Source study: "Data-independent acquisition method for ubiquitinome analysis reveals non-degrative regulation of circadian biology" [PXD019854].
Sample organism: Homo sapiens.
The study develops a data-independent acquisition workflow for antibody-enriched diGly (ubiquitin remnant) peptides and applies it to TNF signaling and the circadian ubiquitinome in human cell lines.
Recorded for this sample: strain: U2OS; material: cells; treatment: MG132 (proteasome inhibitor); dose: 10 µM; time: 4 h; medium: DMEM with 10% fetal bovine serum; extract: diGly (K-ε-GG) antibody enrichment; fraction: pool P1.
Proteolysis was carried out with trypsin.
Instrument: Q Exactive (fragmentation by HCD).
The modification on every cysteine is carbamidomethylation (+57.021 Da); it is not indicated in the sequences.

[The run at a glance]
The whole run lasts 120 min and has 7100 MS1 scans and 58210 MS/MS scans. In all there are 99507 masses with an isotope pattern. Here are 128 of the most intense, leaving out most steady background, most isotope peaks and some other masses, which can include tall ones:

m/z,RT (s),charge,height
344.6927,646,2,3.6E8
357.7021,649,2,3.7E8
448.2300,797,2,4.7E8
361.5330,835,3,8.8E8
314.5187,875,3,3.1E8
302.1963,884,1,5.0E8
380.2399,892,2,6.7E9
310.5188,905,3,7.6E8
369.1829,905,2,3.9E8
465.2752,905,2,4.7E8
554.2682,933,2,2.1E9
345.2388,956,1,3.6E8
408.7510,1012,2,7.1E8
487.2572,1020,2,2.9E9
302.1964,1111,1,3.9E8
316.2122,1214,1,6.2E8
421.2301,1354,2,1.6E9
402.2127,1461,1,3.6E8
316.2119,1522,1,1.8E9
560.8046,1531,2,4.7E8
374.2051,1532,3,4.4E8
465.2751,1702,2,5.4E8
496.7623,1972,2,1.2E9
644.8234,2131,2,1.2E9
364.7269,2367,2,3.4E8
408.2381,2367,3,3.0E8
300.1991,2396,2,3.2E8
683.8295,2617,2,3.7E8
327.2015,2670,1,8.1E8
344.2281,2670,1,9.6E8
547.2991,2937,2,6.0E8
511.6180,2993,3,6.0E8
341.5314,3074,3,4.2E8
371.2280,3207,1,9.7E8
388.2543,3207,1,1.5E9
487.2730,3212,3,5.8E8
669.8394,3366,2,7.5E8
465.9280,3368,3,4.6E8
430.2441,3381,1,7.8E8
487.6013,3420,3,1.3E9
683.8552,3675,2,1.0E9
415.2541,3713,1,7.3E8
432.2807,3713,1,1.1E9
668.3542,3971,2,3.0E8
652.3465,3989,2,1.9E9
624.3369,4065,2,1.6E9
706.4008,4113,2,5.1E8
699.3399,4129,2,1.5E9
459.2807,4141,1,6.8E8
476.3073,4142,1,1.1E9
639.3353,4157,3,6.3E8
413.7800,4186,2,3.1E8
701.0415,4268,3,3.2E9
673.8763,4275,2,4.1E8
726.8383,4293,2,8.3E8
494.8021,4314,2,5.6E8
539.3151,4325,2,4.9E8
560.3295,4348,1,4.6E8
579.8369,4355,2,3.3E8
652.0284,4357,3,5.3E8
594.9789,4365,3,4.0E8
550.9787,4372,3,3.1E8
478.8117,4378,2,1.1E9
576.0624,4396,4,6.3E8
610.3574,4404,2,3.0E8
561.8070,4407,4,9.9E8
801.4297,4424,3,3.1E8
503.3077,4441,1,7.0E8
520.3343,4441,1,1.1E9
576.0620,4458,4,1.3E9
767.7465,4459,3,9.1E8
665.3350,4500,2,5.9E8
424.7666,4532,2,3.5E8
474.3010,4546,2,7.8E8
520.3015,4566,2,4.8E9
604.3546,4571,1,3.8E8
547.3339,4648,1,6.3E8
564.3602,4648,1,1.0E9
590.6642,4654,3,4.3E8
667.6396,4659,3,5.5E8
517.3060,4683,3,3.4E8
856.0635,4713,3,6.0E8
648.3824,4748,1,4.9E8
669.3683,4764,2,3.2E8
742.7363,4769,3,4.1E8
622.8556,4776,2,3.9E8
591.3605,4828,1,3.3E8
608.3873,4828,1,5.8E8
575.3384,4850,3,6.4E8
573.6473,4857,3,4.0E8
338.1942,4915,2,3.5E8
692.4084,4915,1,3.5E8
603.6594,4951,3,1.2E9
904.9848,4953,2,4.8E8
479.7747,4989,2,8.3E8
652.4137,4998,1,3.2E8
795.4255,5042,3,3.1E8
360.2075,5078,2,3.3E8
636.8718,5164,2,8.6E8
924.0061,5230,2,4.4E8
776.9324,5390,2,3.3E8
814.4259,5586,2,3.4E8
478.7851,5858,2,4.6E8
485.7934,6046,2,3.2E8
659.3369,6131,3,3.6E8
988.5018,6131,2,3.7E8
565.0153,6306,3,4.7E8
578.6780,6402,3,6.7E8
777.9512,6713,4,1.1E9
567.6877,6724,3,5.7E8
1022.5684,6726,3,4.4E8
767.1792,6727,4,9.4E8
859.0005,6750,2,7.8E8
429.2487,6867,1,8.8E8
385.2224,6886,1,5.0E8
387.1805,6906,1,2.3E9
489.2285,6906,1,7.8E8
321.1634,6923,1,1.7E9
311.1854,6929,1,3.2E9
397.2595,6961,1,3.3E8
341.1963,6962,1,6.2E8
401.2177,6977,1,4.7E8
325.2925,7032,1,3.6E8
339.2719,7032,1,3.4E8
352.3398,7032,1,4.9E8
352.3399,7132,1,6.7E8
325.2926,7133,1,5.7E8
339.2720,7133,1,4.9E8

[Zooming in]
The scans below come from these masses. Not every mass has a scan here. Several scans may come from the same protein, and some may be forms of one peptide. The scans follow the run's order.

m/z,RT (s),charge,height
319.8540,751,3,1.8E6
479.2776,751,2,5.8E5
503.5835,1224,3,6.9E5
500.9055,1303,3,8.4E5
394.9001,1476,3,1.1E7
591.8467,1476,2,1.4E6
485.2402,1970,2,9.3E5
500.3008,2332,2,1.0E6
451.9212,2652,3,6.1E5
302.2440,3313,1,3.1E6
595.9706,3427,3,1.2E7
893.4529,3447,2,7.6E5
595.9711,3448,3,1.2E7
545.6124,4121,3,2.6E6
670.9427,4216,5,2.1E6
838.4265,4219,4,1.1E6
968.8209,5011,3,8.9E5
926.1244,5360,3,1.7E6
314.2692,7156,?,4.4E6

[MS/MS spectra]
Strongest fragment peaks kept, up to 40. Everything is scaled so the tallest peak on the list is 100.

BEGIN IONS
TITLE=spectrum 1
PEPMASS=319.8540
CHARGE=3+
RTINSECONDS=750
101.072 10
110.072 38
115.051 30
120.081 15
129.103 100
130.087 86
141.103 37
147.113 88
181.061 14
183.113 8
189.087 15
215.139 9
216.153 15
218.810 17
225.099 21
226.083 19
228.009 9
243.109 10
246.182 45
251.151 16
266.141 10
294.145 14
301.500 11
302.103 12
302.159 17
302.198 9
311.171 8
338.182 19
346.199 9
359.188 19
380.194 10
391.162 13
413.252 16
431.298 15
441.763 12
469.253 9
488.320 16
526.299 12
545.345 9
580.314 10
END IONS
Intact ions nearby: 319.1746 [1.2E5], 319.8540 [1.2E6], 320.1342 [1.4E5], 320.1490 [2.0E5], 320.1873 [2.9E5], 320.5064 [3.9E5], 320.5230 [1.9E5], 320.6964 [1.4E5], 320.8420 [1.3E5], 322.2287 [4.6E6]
First choice: QNLNK(+114.04)VK
Match probability: 98%
Source protein: Eukaryotic translation initiation factor 3 subunit M (EIF3M, Q7L2H7)
Peaks accounted for:
147.113  y1
246.182  y2
488.320  y3
243.109  b2
129.103  y1-H2O
130.087  y1-NH3
225.099  b2-H2O
226.083  b2-NH3
338.182  b3-H2O
101.072  a1

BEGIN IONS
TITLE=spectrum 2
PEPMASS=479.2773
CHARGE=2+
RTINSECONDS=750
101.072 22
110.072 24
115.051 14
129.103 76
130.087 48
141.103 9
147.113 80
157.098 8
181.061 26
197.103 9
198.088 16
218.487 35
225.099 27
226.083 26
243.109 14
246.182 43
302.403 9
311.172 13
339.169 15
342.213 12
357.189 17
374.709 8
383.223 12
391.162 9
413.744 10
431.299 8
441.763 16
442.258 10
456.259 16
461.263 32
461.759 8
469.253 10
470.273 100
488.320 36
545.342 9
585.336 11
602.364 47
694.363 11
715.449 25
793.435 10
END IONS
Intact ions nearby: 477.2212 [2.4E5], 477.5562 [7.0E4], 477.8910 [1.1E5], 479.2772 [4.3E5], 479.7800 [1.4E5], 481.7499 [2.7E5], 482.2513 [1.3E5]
The same neutral mass as scan 1, in a different charge state and at about the same time. Shared peaks include that scan's b2, y1, y2 and y3.
First choice: QNLNK(+114.04)VK
Match probability: 99%
Source protein: Eukaryotic translation initiation factor 3 subunit M (EIF3M, Q7L2H7)
Peaks accounted for:
147.113  y1
246.182  y2
488.320  y3
602.364  y4
715.449  y5
243.109  b2
129.103  y1-H2O
130.087  y1-NH3
585.336  y4-NH3
225.099  b2-H2O
226.083  b2-NH3
339.169  b3-NH3
694.363  b5-H2O
793.435  b6-H2O
101.072  a1
470.273  precursor-H2O^2+
342.213  int K(+114.04)V
357.189  int NK(+114.04)
456.259  int NK(+114.04)V

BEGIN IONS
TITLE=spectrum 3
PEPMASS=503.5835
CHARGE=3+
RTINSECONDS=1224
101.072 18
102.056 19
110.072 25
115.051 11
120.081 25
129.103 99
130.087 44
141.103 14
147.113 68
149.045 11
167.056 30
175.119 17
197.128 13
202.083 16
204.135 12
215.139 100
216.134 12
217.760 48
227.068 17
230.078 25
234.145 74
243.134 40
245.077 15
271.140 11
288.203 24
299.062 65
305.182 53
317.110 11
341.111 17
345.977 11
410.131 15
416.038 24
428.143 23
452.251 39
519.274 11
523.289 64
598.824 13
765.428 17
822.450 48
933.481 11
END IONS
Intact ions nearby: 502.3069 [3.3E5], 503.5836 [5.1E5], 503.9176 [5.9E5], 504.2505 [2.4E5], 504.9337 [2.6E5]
First choice: IEDNSQGK(+114.04)AFASK
Match probability: 99%
Source protein: Transcription factor E2F7 (E2F7, Q96AV8)
Peaks accounted for:
147.113  y1
234.145  y2
305.182  y3
452.251  y4
523.289  y5
765.428  y6
822.450  y7
519.274  y9^2+
243.134  b2
129.103  y1-H2O
130.087  y1-NH3
216.134  y2-H2O
933.481  y8-NH3
215.139  a2
202.083  int NS
227.068  int ED-H2O
230.078  int DN
245.077  int ED
317.110  int DNS
101.072  immonium Q
102.056  immonium E
120.081  immonium F

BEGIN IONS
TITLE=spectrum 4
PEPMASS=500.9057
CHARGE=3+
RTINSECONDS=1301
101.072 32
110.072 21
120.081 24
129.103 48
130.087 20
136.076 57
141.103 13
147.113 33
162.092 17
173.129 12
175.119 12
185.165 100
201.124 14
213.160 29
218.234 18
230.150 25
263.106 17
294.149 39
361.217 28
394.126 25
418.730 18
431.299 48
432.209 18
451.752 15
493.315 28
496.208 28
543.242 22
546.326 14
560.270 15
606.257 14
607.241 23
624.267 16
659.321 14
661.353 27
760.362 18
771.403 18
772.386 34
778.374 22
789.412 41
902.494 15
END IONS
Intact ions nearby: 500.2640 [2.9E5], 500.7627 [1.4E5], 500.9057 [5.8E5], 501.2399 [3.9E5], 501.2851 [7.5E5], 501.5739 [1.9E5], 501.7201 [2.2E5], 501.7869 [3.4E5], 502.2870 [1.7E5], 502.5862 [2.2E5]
First choice: K(+114.04)FADTTVQSDM(+15.99)K
Match probability: 90%
Source protein: Heat shock 70 kDa protein 6 (HSPA6, P17066) (or a close relative)
Peaks accounted for:
147.113  y1
294.149  y2
496.208  y4
624.267  y5
778.374  b6
129.103  y1-H2O
130.087  y1-NH3
230.150  y2-CH4SO
432.209  y4-CH4SO
560.270  y5-CH4SO
606.257  y5-H2O
607.241  y5-NH3
659.321  b5-H2O
760.362  b6-H2O
101.072  immonium Q
120.081  immonium F

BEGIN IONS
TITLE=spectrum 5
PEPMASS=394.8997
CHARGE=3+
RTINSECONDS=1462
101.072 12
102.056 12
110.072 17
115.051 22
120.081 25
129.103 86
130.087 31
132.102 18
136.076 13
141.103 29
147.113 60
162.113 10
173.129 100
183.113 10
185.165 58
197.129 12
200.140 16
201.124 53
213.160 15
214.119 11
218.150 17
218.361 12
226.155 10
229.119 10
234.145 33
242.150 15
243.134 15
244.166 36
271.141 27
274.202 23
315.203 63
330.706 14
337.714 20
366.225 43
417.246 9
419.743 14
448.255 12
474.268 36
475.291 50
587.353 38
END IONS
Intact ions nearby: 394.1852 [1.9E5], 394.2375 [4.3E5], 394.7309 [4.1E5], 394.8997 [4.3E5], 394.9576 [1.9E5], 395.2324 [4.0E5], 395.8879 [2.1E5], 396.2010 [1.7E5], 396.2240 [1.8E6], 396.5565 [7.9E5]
First choice: IVEGK(+114.04)NLPAK
Match probability: 90%
Source protein: Ras GTPase-activating protein 4 (RASA4, O43374) (or a close relative)
Peaks accounted for:
147.113  y1
218.150  y2
315.203  y3
213.160  b2
129.103  y1-H2O
130.087  y1-NH3
200.140  y2-H2O
201.124  y2-NH3
474.268  b8-H2O^2+
185.165  a2
102.056  immonium E

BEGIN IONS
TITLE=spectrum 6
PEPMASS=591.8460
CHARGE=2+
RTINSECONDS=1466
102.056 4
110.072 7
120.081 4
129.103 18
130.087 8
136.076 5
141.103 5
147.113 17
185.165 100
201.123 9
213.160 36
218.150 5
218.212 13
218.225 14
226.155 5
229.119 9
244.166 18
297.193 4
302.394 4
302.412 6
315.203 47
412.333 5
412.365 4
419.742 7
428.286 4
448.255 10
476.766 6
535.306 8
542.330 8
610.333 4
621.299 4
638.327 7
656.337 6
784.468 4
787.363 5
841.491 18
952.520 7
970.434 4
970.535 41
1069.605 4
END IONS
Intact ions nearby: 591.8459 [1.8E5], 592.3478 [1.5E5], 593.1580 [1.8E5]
The same neutral mass as scan 5, in a different charge state and at about the same time. Recurring here: that scan's b2, y1, y2 and y3.
First choice: IVEGK(+114.04)NLPAK
Match probability: 99%
Source protein: Ras GTPase-activating protein 4 (RASA4, O43374) (or a close relative)
Peaks accounted for:
147.113  y1
218.150  y2
315.203  y3
428.286  y4
542.330  y5
784.468  y6
841.491  y7
970.535  y8
1069.605  y9
535.306  y9^2+
213.160  b2
129.103  y1-H2O
130.087  y1-NH3
201.123  y2-NH3
297.193  y3-H2O
952.520  y8-H2O
476.766  y8-H2O^2+
185.165  a2
229.119  int VE
102.056  immonium E

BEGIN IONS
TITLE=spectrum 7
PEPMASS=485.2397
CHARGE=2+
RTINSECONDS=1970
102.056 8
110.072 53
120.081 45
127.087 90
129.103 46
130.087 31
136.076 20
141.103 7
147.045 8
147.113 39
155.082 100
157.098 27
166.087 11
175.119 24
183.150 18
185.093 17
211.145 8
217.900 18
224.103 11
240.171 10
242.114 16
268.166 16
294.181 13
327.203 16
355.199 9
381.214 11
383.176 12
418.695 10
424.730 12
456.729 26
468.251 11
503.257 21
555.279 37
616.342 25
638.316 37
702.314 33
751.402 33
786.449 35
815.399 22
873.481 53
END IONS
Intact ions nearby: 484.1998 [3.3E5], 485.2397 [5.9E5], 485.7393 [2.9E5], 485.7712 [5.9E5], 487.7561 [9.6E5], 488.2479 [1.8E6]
First choice: GPLM(+15.99)SSSFK
Match probability: 99%
Source protein: Ras GTPase-activating protein 4 (RASA4, O43374) (or a close relative)
Peaks accounted for:
147.113  y1
294.181  y2
381.214  y3
468.251  y4
555.279  y5
702.314  y6
815.399  y7
456.729  y8^2+
155.082  b2
268.166  b3
129.103  y1-H2O
130.087  y1-NH3
638.316  y6-CH4SO
751.402  y7-CH4SO
424.730  y8-CH4SO^2+
127.087  a2
240.171  a3
183.150  int PL-CO
211.145  int PL
120.081  immonium F

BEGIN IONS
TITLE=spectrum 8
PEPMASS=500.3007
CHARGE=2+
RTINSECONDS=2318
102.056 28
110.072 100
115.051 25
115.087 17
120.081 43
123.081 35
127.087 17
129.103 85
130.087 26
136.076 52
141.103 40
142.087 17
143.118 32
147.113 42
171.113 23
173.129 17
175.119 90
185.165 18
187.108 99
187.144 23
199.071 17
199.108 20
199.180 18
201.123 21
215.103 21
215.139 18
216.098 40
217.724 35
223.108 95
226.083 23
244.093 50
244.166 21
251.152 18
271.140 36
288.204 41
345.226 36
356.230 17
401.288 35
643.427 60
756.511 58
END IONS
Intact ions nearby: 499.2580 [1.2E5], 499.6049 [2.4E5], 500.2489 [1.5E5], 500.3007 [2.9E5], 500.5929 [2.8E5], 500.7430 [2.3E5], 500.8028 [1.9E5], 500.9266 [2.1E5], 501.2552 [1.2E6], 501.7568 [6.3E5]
First choice: NEIK(+114.04)LLR
Match probability: 50%
Not ruled out: NELK(+114.04)ILR - 50%
Source protein: DNA-binding protein SMUBP-2 (IGHMBP2, P38935) (or a close relative)
Fragments explained for the first candidate:
175.119  y1
288.204  y2
401.288  y3
643.427  y4
756.511  y5
244.093  b2
226.083  b2-H2O
216.098  a2
102.056  immonium E

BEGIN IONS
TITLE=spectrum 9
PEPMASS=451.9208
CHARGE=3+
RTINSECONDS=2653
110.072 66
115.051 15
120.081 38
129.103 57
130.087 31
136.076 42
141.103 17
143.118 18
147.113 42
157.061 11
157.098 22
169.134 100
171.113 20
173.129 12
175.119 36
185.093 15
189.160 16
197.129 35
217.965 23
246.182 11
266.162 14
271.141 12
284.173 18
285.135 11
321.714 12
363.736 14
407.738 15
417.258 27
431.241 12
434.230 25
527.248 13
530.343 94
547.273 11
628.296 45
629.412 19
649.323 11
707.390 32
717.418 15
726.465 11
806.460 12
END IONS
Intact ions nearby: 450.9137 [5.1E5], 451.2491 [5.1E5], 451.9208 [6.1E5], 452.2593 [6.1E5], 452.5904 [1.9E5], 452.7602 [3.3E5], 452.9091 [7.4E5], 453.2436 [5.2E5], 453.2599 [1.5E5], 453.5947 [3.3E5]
First choice: TPGSLGDPVLK(+114.04)R
Match probability: 90%
Source protein: Transcription factor E2F7 (E2F7, Q96AV8)
Peaks accounted for:
175.119  y1
417.258  y2
530.343  y3
629.412  y4
726.465  y5
363.736  y5^2+
628.296  b7
171.113  a2
527.248  int PGSLGD

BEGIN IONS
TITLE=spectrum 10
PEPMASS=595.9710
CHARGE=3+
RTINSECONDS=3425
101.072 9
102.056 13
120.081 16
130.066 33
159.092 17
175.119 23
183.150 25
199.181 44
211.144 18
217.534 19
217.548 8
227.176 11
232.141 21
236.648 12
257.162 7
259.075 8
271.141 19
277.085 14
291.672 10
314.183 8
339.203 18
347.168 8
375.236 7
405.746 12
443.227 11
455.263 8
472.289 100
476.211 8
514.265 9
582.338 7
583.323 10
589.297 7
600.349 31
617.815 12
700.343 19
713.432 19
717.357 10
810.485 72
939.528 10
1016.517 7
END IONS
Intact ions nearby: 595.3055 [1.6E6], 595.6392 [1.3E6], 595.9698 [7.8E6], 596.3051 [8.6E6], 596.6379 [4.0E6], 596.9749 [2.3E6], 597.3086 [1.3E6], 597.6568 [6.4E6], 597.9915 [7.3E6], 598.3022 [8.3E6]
First choice: AK(+114.04)EAWM(+15.99)EPLQPTVR
Match probability: 99%
Source protein: Ras GTPase-activating protein 4 (RASA4, O43374)
Peaks accounted for:
175.119  y1
375.236  y3
472.289  y4
236.648  y4^2+
600.349  y5
713.432  y6
810.485  y7
405.746  y7^2+
939.528  y8
314.183  b2
443.227  b3
514.265  b4
700.343  b5
257.162  y2-NH3
455.263  y4-NH3
582.338  y5-H2O
583.323  y5-NH3
291.672  y5-H2O^2+
183.150  int PL-CO
211.144  int PL
259.075  int M(+15.99)E-H2O
277.085  int M(+15.99)E
339.203  int PLQ
101.072  immonium Q
102.056  immonium E
159.092  immonium W

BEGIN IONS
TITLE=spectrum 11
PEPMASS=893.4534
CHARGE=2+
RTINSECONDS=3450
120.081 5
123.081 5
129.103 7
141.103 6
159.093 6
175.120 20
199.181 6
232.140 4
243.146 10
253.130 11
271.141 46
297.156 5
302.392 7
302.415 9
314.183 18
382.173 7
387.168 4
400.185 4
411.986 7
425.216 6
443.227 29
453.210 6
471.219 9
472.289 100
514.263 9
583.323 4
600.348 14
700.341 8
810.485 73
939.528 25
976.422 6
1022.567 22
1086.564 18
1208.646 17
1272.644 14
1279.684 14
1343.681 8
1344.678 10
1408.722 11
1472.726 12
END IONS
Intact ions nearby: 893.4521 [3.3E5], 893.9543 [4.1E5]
The same neutral mass as scan 10, at another charge and at about the same time. The peaks in common include scan 10's b3, b4, b5, y1, y4, y5, y7 and y8.
First choice: AK(+114.04)EAWM(+15.99)EPLQPTVR
Match probability: 99%
Source protein: Ras GTPase-activating protein 4 (RASA4, O43374)
Peaks accounted for:
175.120  y1
472.289  y4
600.348  y5
810.485  y7
939.528  y8
1086.564  y9
1272.644  y10
1343.681  y11
1472.726  y12
314.183  b2
443.227  b3
514.263  b4
700.341  b5
976.422  b7
583.323  y5-NH3
1022.567  y9-CH4SO
1208.646  y10-CH4SO
1279.684  y11-CH4SO
1408.722  y12-CH4SO
297.156  b2-NH3
425.216  b3-H2O
387.168  int EAW
159.093  immonium W
1344.678  y11 M+1

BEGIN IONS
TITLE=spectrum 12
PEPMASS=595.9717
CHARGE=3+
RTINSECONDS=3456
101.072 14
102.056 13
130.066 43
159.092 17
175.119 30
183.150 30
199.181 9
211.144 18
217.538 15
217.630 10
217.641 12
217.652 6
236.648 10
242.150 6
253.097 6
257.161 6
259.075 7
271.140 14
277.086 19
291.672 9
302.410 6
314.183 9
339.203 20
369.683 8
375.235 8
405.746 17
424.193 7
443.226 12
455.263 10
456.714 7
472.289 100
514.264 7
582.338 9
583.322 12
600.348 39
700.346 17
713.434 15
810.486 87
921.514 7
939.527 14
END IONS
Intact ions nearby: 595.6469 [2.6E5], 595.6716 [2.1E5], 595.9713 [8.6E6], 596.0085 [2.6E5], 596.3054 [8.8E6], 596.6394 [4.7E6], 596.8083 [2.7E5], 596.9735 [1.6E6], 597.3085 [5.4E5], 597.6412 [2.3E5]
Same neutral mass as scan 11, at another charge and at about the same time. Shared peaks include scan 11's b3, b4, b5, y1, y4, y5, y7 and y8.
First choice: AK(+114.04)EAWM(+15.99)EPLQPTVR
Match probability: 99%
Source protein: Ras GTPase-activating protein 4 (RASA4, O43374)
Peaks accounted for:
175.119  y1
375.235  y3
472.289  y4
236.648  y4^2+
600.348  y5
713.434  y6
810.486  y7
405.746  y7^2+
939.527  y8
314.183  b2
443.226  b3
514.264  b4
700.346  b5
424.193  b6^2+
257.161  y2-NH3
455.263  y4-NH3
582.338  y5-H2O
583.322  y5-NH3
291.672  y5-H2O^2+
921.514  y8-H2O
183.150  int PL-CO
211.144  int PL
242.150  int LQ
259.075  int M(+15.99)E-H2O
277.086  int M(+15.99)E
339.203  int PLQ
101.072  immonium Q
102.056  immonium E
159.092  immonium W

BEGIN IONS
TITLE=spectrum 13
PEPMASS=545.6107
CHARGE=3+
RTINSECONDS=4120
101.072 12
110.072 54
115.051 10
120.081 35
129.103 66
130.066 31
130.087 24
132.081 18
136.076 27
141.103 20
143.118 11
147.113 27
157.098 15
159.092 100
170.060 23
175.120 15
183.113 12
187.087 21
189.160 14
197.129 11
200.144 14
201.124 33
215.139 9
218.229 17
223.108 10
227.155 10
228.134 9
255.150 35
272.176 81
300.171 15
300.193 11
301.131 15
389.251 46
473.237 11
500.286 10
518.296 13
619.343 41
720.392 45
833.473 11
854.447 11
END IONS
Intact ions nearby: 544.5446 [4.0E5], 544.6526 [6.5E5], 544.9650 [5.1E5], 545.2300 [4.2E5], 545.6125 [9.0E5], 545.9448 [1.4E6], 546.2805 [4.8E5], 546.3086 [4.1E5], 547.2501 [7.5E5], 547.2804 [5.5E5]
First choice: WISDWNLTTEK(+114.04)K
Match probability: 99%
Source protein: Eukaryotic translation initiation factor 3 subunit M (EIF3M, Q7L2H7)
Peaks accounted for:
147.113  y1
389.251  y2
518.296  y3
619.343  y4
720.392  y5
833.473  y6
300.171  b2
129.103  y1-H2O
130.087  y1-NH3
500.286  y3-H2O
272.176  a2
183.113  int IS-H2O
197.129  int LT-H2O
201.124  int IS
215.139  int LT
228.134  int NL
301.131  int WN
473.237  int TEK(+114.04)
159.092  immonium W

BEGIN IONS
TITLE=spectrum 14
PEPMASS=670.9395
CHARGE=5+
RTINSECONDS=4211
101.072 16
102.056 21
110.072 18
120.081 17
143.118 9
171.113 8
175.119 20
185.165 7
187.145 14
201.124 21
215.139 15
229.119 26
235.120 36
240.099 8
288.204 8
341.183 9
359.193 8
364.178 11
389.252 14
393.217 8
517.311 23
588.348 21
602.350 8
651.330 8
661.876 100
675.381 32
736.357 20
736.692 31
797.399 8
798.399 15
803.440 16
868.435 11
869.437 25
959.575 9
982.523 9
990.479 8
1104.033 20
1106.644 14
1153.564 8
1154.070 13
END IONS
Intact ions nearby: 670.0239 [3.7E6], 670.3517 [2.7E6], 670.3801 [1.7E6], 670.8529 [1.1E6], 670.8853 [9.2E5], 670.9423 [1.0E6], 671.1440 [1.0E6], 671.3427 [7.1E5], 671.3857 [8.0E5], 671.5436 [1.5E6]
First choice: VEVK(+114.04)DVGCSGLHRPQTEAEVLEQSAQTLR
Match probability: 90%
Source protein: Ras GTPase-activating protein 4 (RASA4, O43374) (or a close relative)
Peaks accounted for:
175.119  y1
288.204  y2
389.252  y3
517.311  y4
588.348  y5
675.381  y6
803.440  y7
229.119  b2
1104.033  b19^2+
736.357  b19^3+
1153.564  b20^2+
393.217  y7-H2O^2+
201.124  a2
101.072  immonium Q
102.056  immonium E
110.072  immonium H
736.692  b19^3+ M+1
1154.070  b20^2+ M+1

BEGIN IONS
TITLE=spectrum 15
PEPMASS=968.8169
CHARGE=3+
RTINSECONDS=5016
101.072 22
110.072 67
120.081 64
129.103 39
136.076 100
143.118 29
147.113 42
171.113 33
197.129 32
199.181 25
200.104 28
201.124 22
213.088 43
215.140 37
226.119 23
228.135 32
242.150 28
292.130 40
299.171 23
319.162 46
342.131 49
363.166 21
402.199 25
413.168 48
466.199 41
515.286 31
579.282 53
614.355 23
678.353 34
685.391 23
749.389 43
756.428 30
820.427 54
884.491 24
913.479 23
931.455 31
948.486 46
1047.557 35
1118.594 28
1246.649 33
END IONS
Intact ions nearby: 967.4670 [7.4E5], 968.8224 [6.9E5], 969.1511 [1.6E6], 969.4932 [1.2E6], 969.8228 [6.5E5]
First choice: ELNK(+114.04)SINPDEAVAYGAAVQAAVLM(+15.99)GDK
Match probability: 90%
Source protein: Heat shock 70 kDa protein 6 (HSPA6, P17066)
Peaks accounted for:
147.113  y1
319.162  y3
466.199  y4
579.282  y5
678.353  y6
749.389  y7
820.427  y8
948.486  y9
1047.557  y10
1118.594  y11
1246.649  y13
913.479  b7
129.103  y1-H2O
402.199  y4-CH4SO
515.286  y5-CH4SO
614.355  y6-CH4SO
685.391  y7-CH4SO
756.428  y8-CH4SO
884.491  y9-CH4SO
931.455  y9-NH3
215.140  a2
143.118  int AV-CO
171.113  int AV
200.104  int QA
201.124  int SI
213.088  int PD
228.135  int LN
242.150  int AVA
292.130  int AYG
299.171  int AVQ
342.131  int PDE
363.166  int AYGA
413.168  int PDEA
101.072  immonium Q
136.076  immonium Y

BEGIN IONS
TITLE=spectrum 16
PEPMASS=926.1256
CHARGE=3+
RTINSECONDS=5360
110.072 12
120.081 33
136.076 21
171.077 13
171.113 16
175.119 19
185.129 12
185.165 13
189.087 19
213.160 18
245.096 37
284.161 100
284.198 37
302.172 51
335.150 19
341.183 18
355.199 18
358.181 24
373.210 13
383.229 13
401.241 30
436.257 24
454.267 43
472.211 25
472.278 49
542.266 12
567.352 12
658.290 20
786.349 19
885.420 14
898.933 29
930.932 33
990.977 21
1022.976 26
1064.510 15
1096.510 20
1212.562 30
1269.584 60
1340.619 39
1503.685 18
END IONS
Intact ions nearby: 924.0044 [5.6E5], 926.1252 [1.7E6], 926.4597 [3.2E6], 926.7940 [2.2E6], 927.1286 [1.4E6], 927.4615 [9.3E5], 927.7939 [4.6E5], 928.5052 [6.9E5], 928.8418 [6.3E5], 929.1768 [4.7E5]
First choice: STIVAIFPSPM(+15.99)LYAGPTEVQWHCR
Match probability: 99%
Source protein: Bifunctional 3'-phosphoadenosine 5'-phosphosulfate synthase 2 (PAPSS2, O95340)
Peaks accounted for:
175.119  y1
335.150  y2
472.211  y3
658.290  y4
786.349  y5
885.420  y6
1212.562  y9
1269.584  y10
1340.619  y11
1503.685  y12
930.932  y15^2+
1022.976  y17^2+
1096.510  y18^2+
189.087  b2
302.172  b3
401.241  b4
472.278  b5
898.933  y15-CH4SO^2+
990.977  y17-CH4SO^2+
1064.510  y18-CH4SO^2+
171.077  b2-H2O
284.161  b3-H2O
383.229  b4-H2O
454.267  b5-H2O
567.352  b6-H2O
171.113  int VA
185.129  int AI
185.165  int IV-CO
213.160  int IV
245.096  int PM(+15.99)
284.198  int IVA
358.181  int PM(+15.99)L
542.266  int PSPM(+15.99)L
110.072  immonium H
120.081  immonium F
136.076  immonium Y

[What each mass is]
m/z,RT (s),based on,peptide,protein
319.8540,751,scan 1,QNLNK(+114.04)VK,EIF3M
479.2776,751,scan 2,QNLNK(+114.04)VK,EIF3M
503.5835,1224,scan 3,IEDNSQGK(+114.04)AFASK,E2F7
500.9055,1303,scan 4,K(+114.04)FADTTVQSDM(+15.99)K,HSPA6 (or a close relative)
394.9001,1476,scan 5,IVEGK(+114.04)NLPAK,RASA4 (or a close relative)
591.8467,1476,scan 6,IVEGK(+114.04)NLPAK,RASA4 (or a close relative)
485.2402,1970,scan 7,GPLM(+15.99)SSSFK,RASA4 (or a close relative)
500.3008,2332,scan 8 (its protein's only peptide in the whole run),NEIK(+114.04)LLR (I or L uncertain),IGHMBP2 (or a close relative) (rests on one peptide)
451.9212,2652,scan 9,TPGSLGDPVLK(+114.04)R,E2F7
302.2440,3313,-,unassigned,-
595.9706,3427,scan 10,AK(+114.04)EAWM(+15.99)EPLQPTVR,RASA4
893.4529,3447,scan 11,AK(+114.04)EAWM(+15.99)EPLQPTVR,RASA4
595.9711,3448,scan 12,AK(+114.04)EAWM(+15.99)EPLQPTVR,RASA4
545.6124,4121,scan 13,WISDWNLTTEK(+114.04)K,EIF3M
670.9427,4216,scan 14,VEVK(+114.04)DVGCSGLHRPQTEAEVLEQSAQTLR,RASA4 (or a close relative)
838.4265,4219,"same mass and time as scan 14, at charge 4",VEVK(+114.04)DVGCSGLHRPQTEAEVLEQSAQTLR,RASA4 (or a close relative)
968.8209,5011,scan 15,ELNK(+114.04)SINPDEAVAYGAAVQAAVLM(+15.99)GDK,HSPA6
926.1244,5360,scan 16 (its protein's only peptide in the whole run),STIVAIFPSPM(+15.99)LYAGPTEVQWHCR,PAPSS2 (rests on one peptide)
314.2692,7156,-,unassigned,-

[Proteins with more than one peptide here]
- Scans 1, 2 and 13: 2 peptides of Eukaryotic translation initiation factor 3 subunit M (EIF3M, Q7L2H7). These scans cover residues 150-161 and 359-365 of its 374 residues.
- Scans 3 and 9: 2 peptides of Transcription factor E2F7 (E2F7, Q96AV8). These scans cover residues 456-468 and 876-887 of its 911 residues.
- Scans 4 and 15: 2 peptides of Heat shock 70 kDa protein 6 (HSPA6, P17066). These scans cover residues 79-90 and 360-386 of its 643 residues. 1 of the peptides could also come from a close relative.
- Scans 5, 6, 7, 10, 11, 12 and 14: 4 peptides of Ras GTPase-activating protein 4 (RASA4, O43374). These scans cover residues 11-20, 389-417, 520-533 and 582-590 of its 803 residues. 3 of the peptides could also come from a close relative.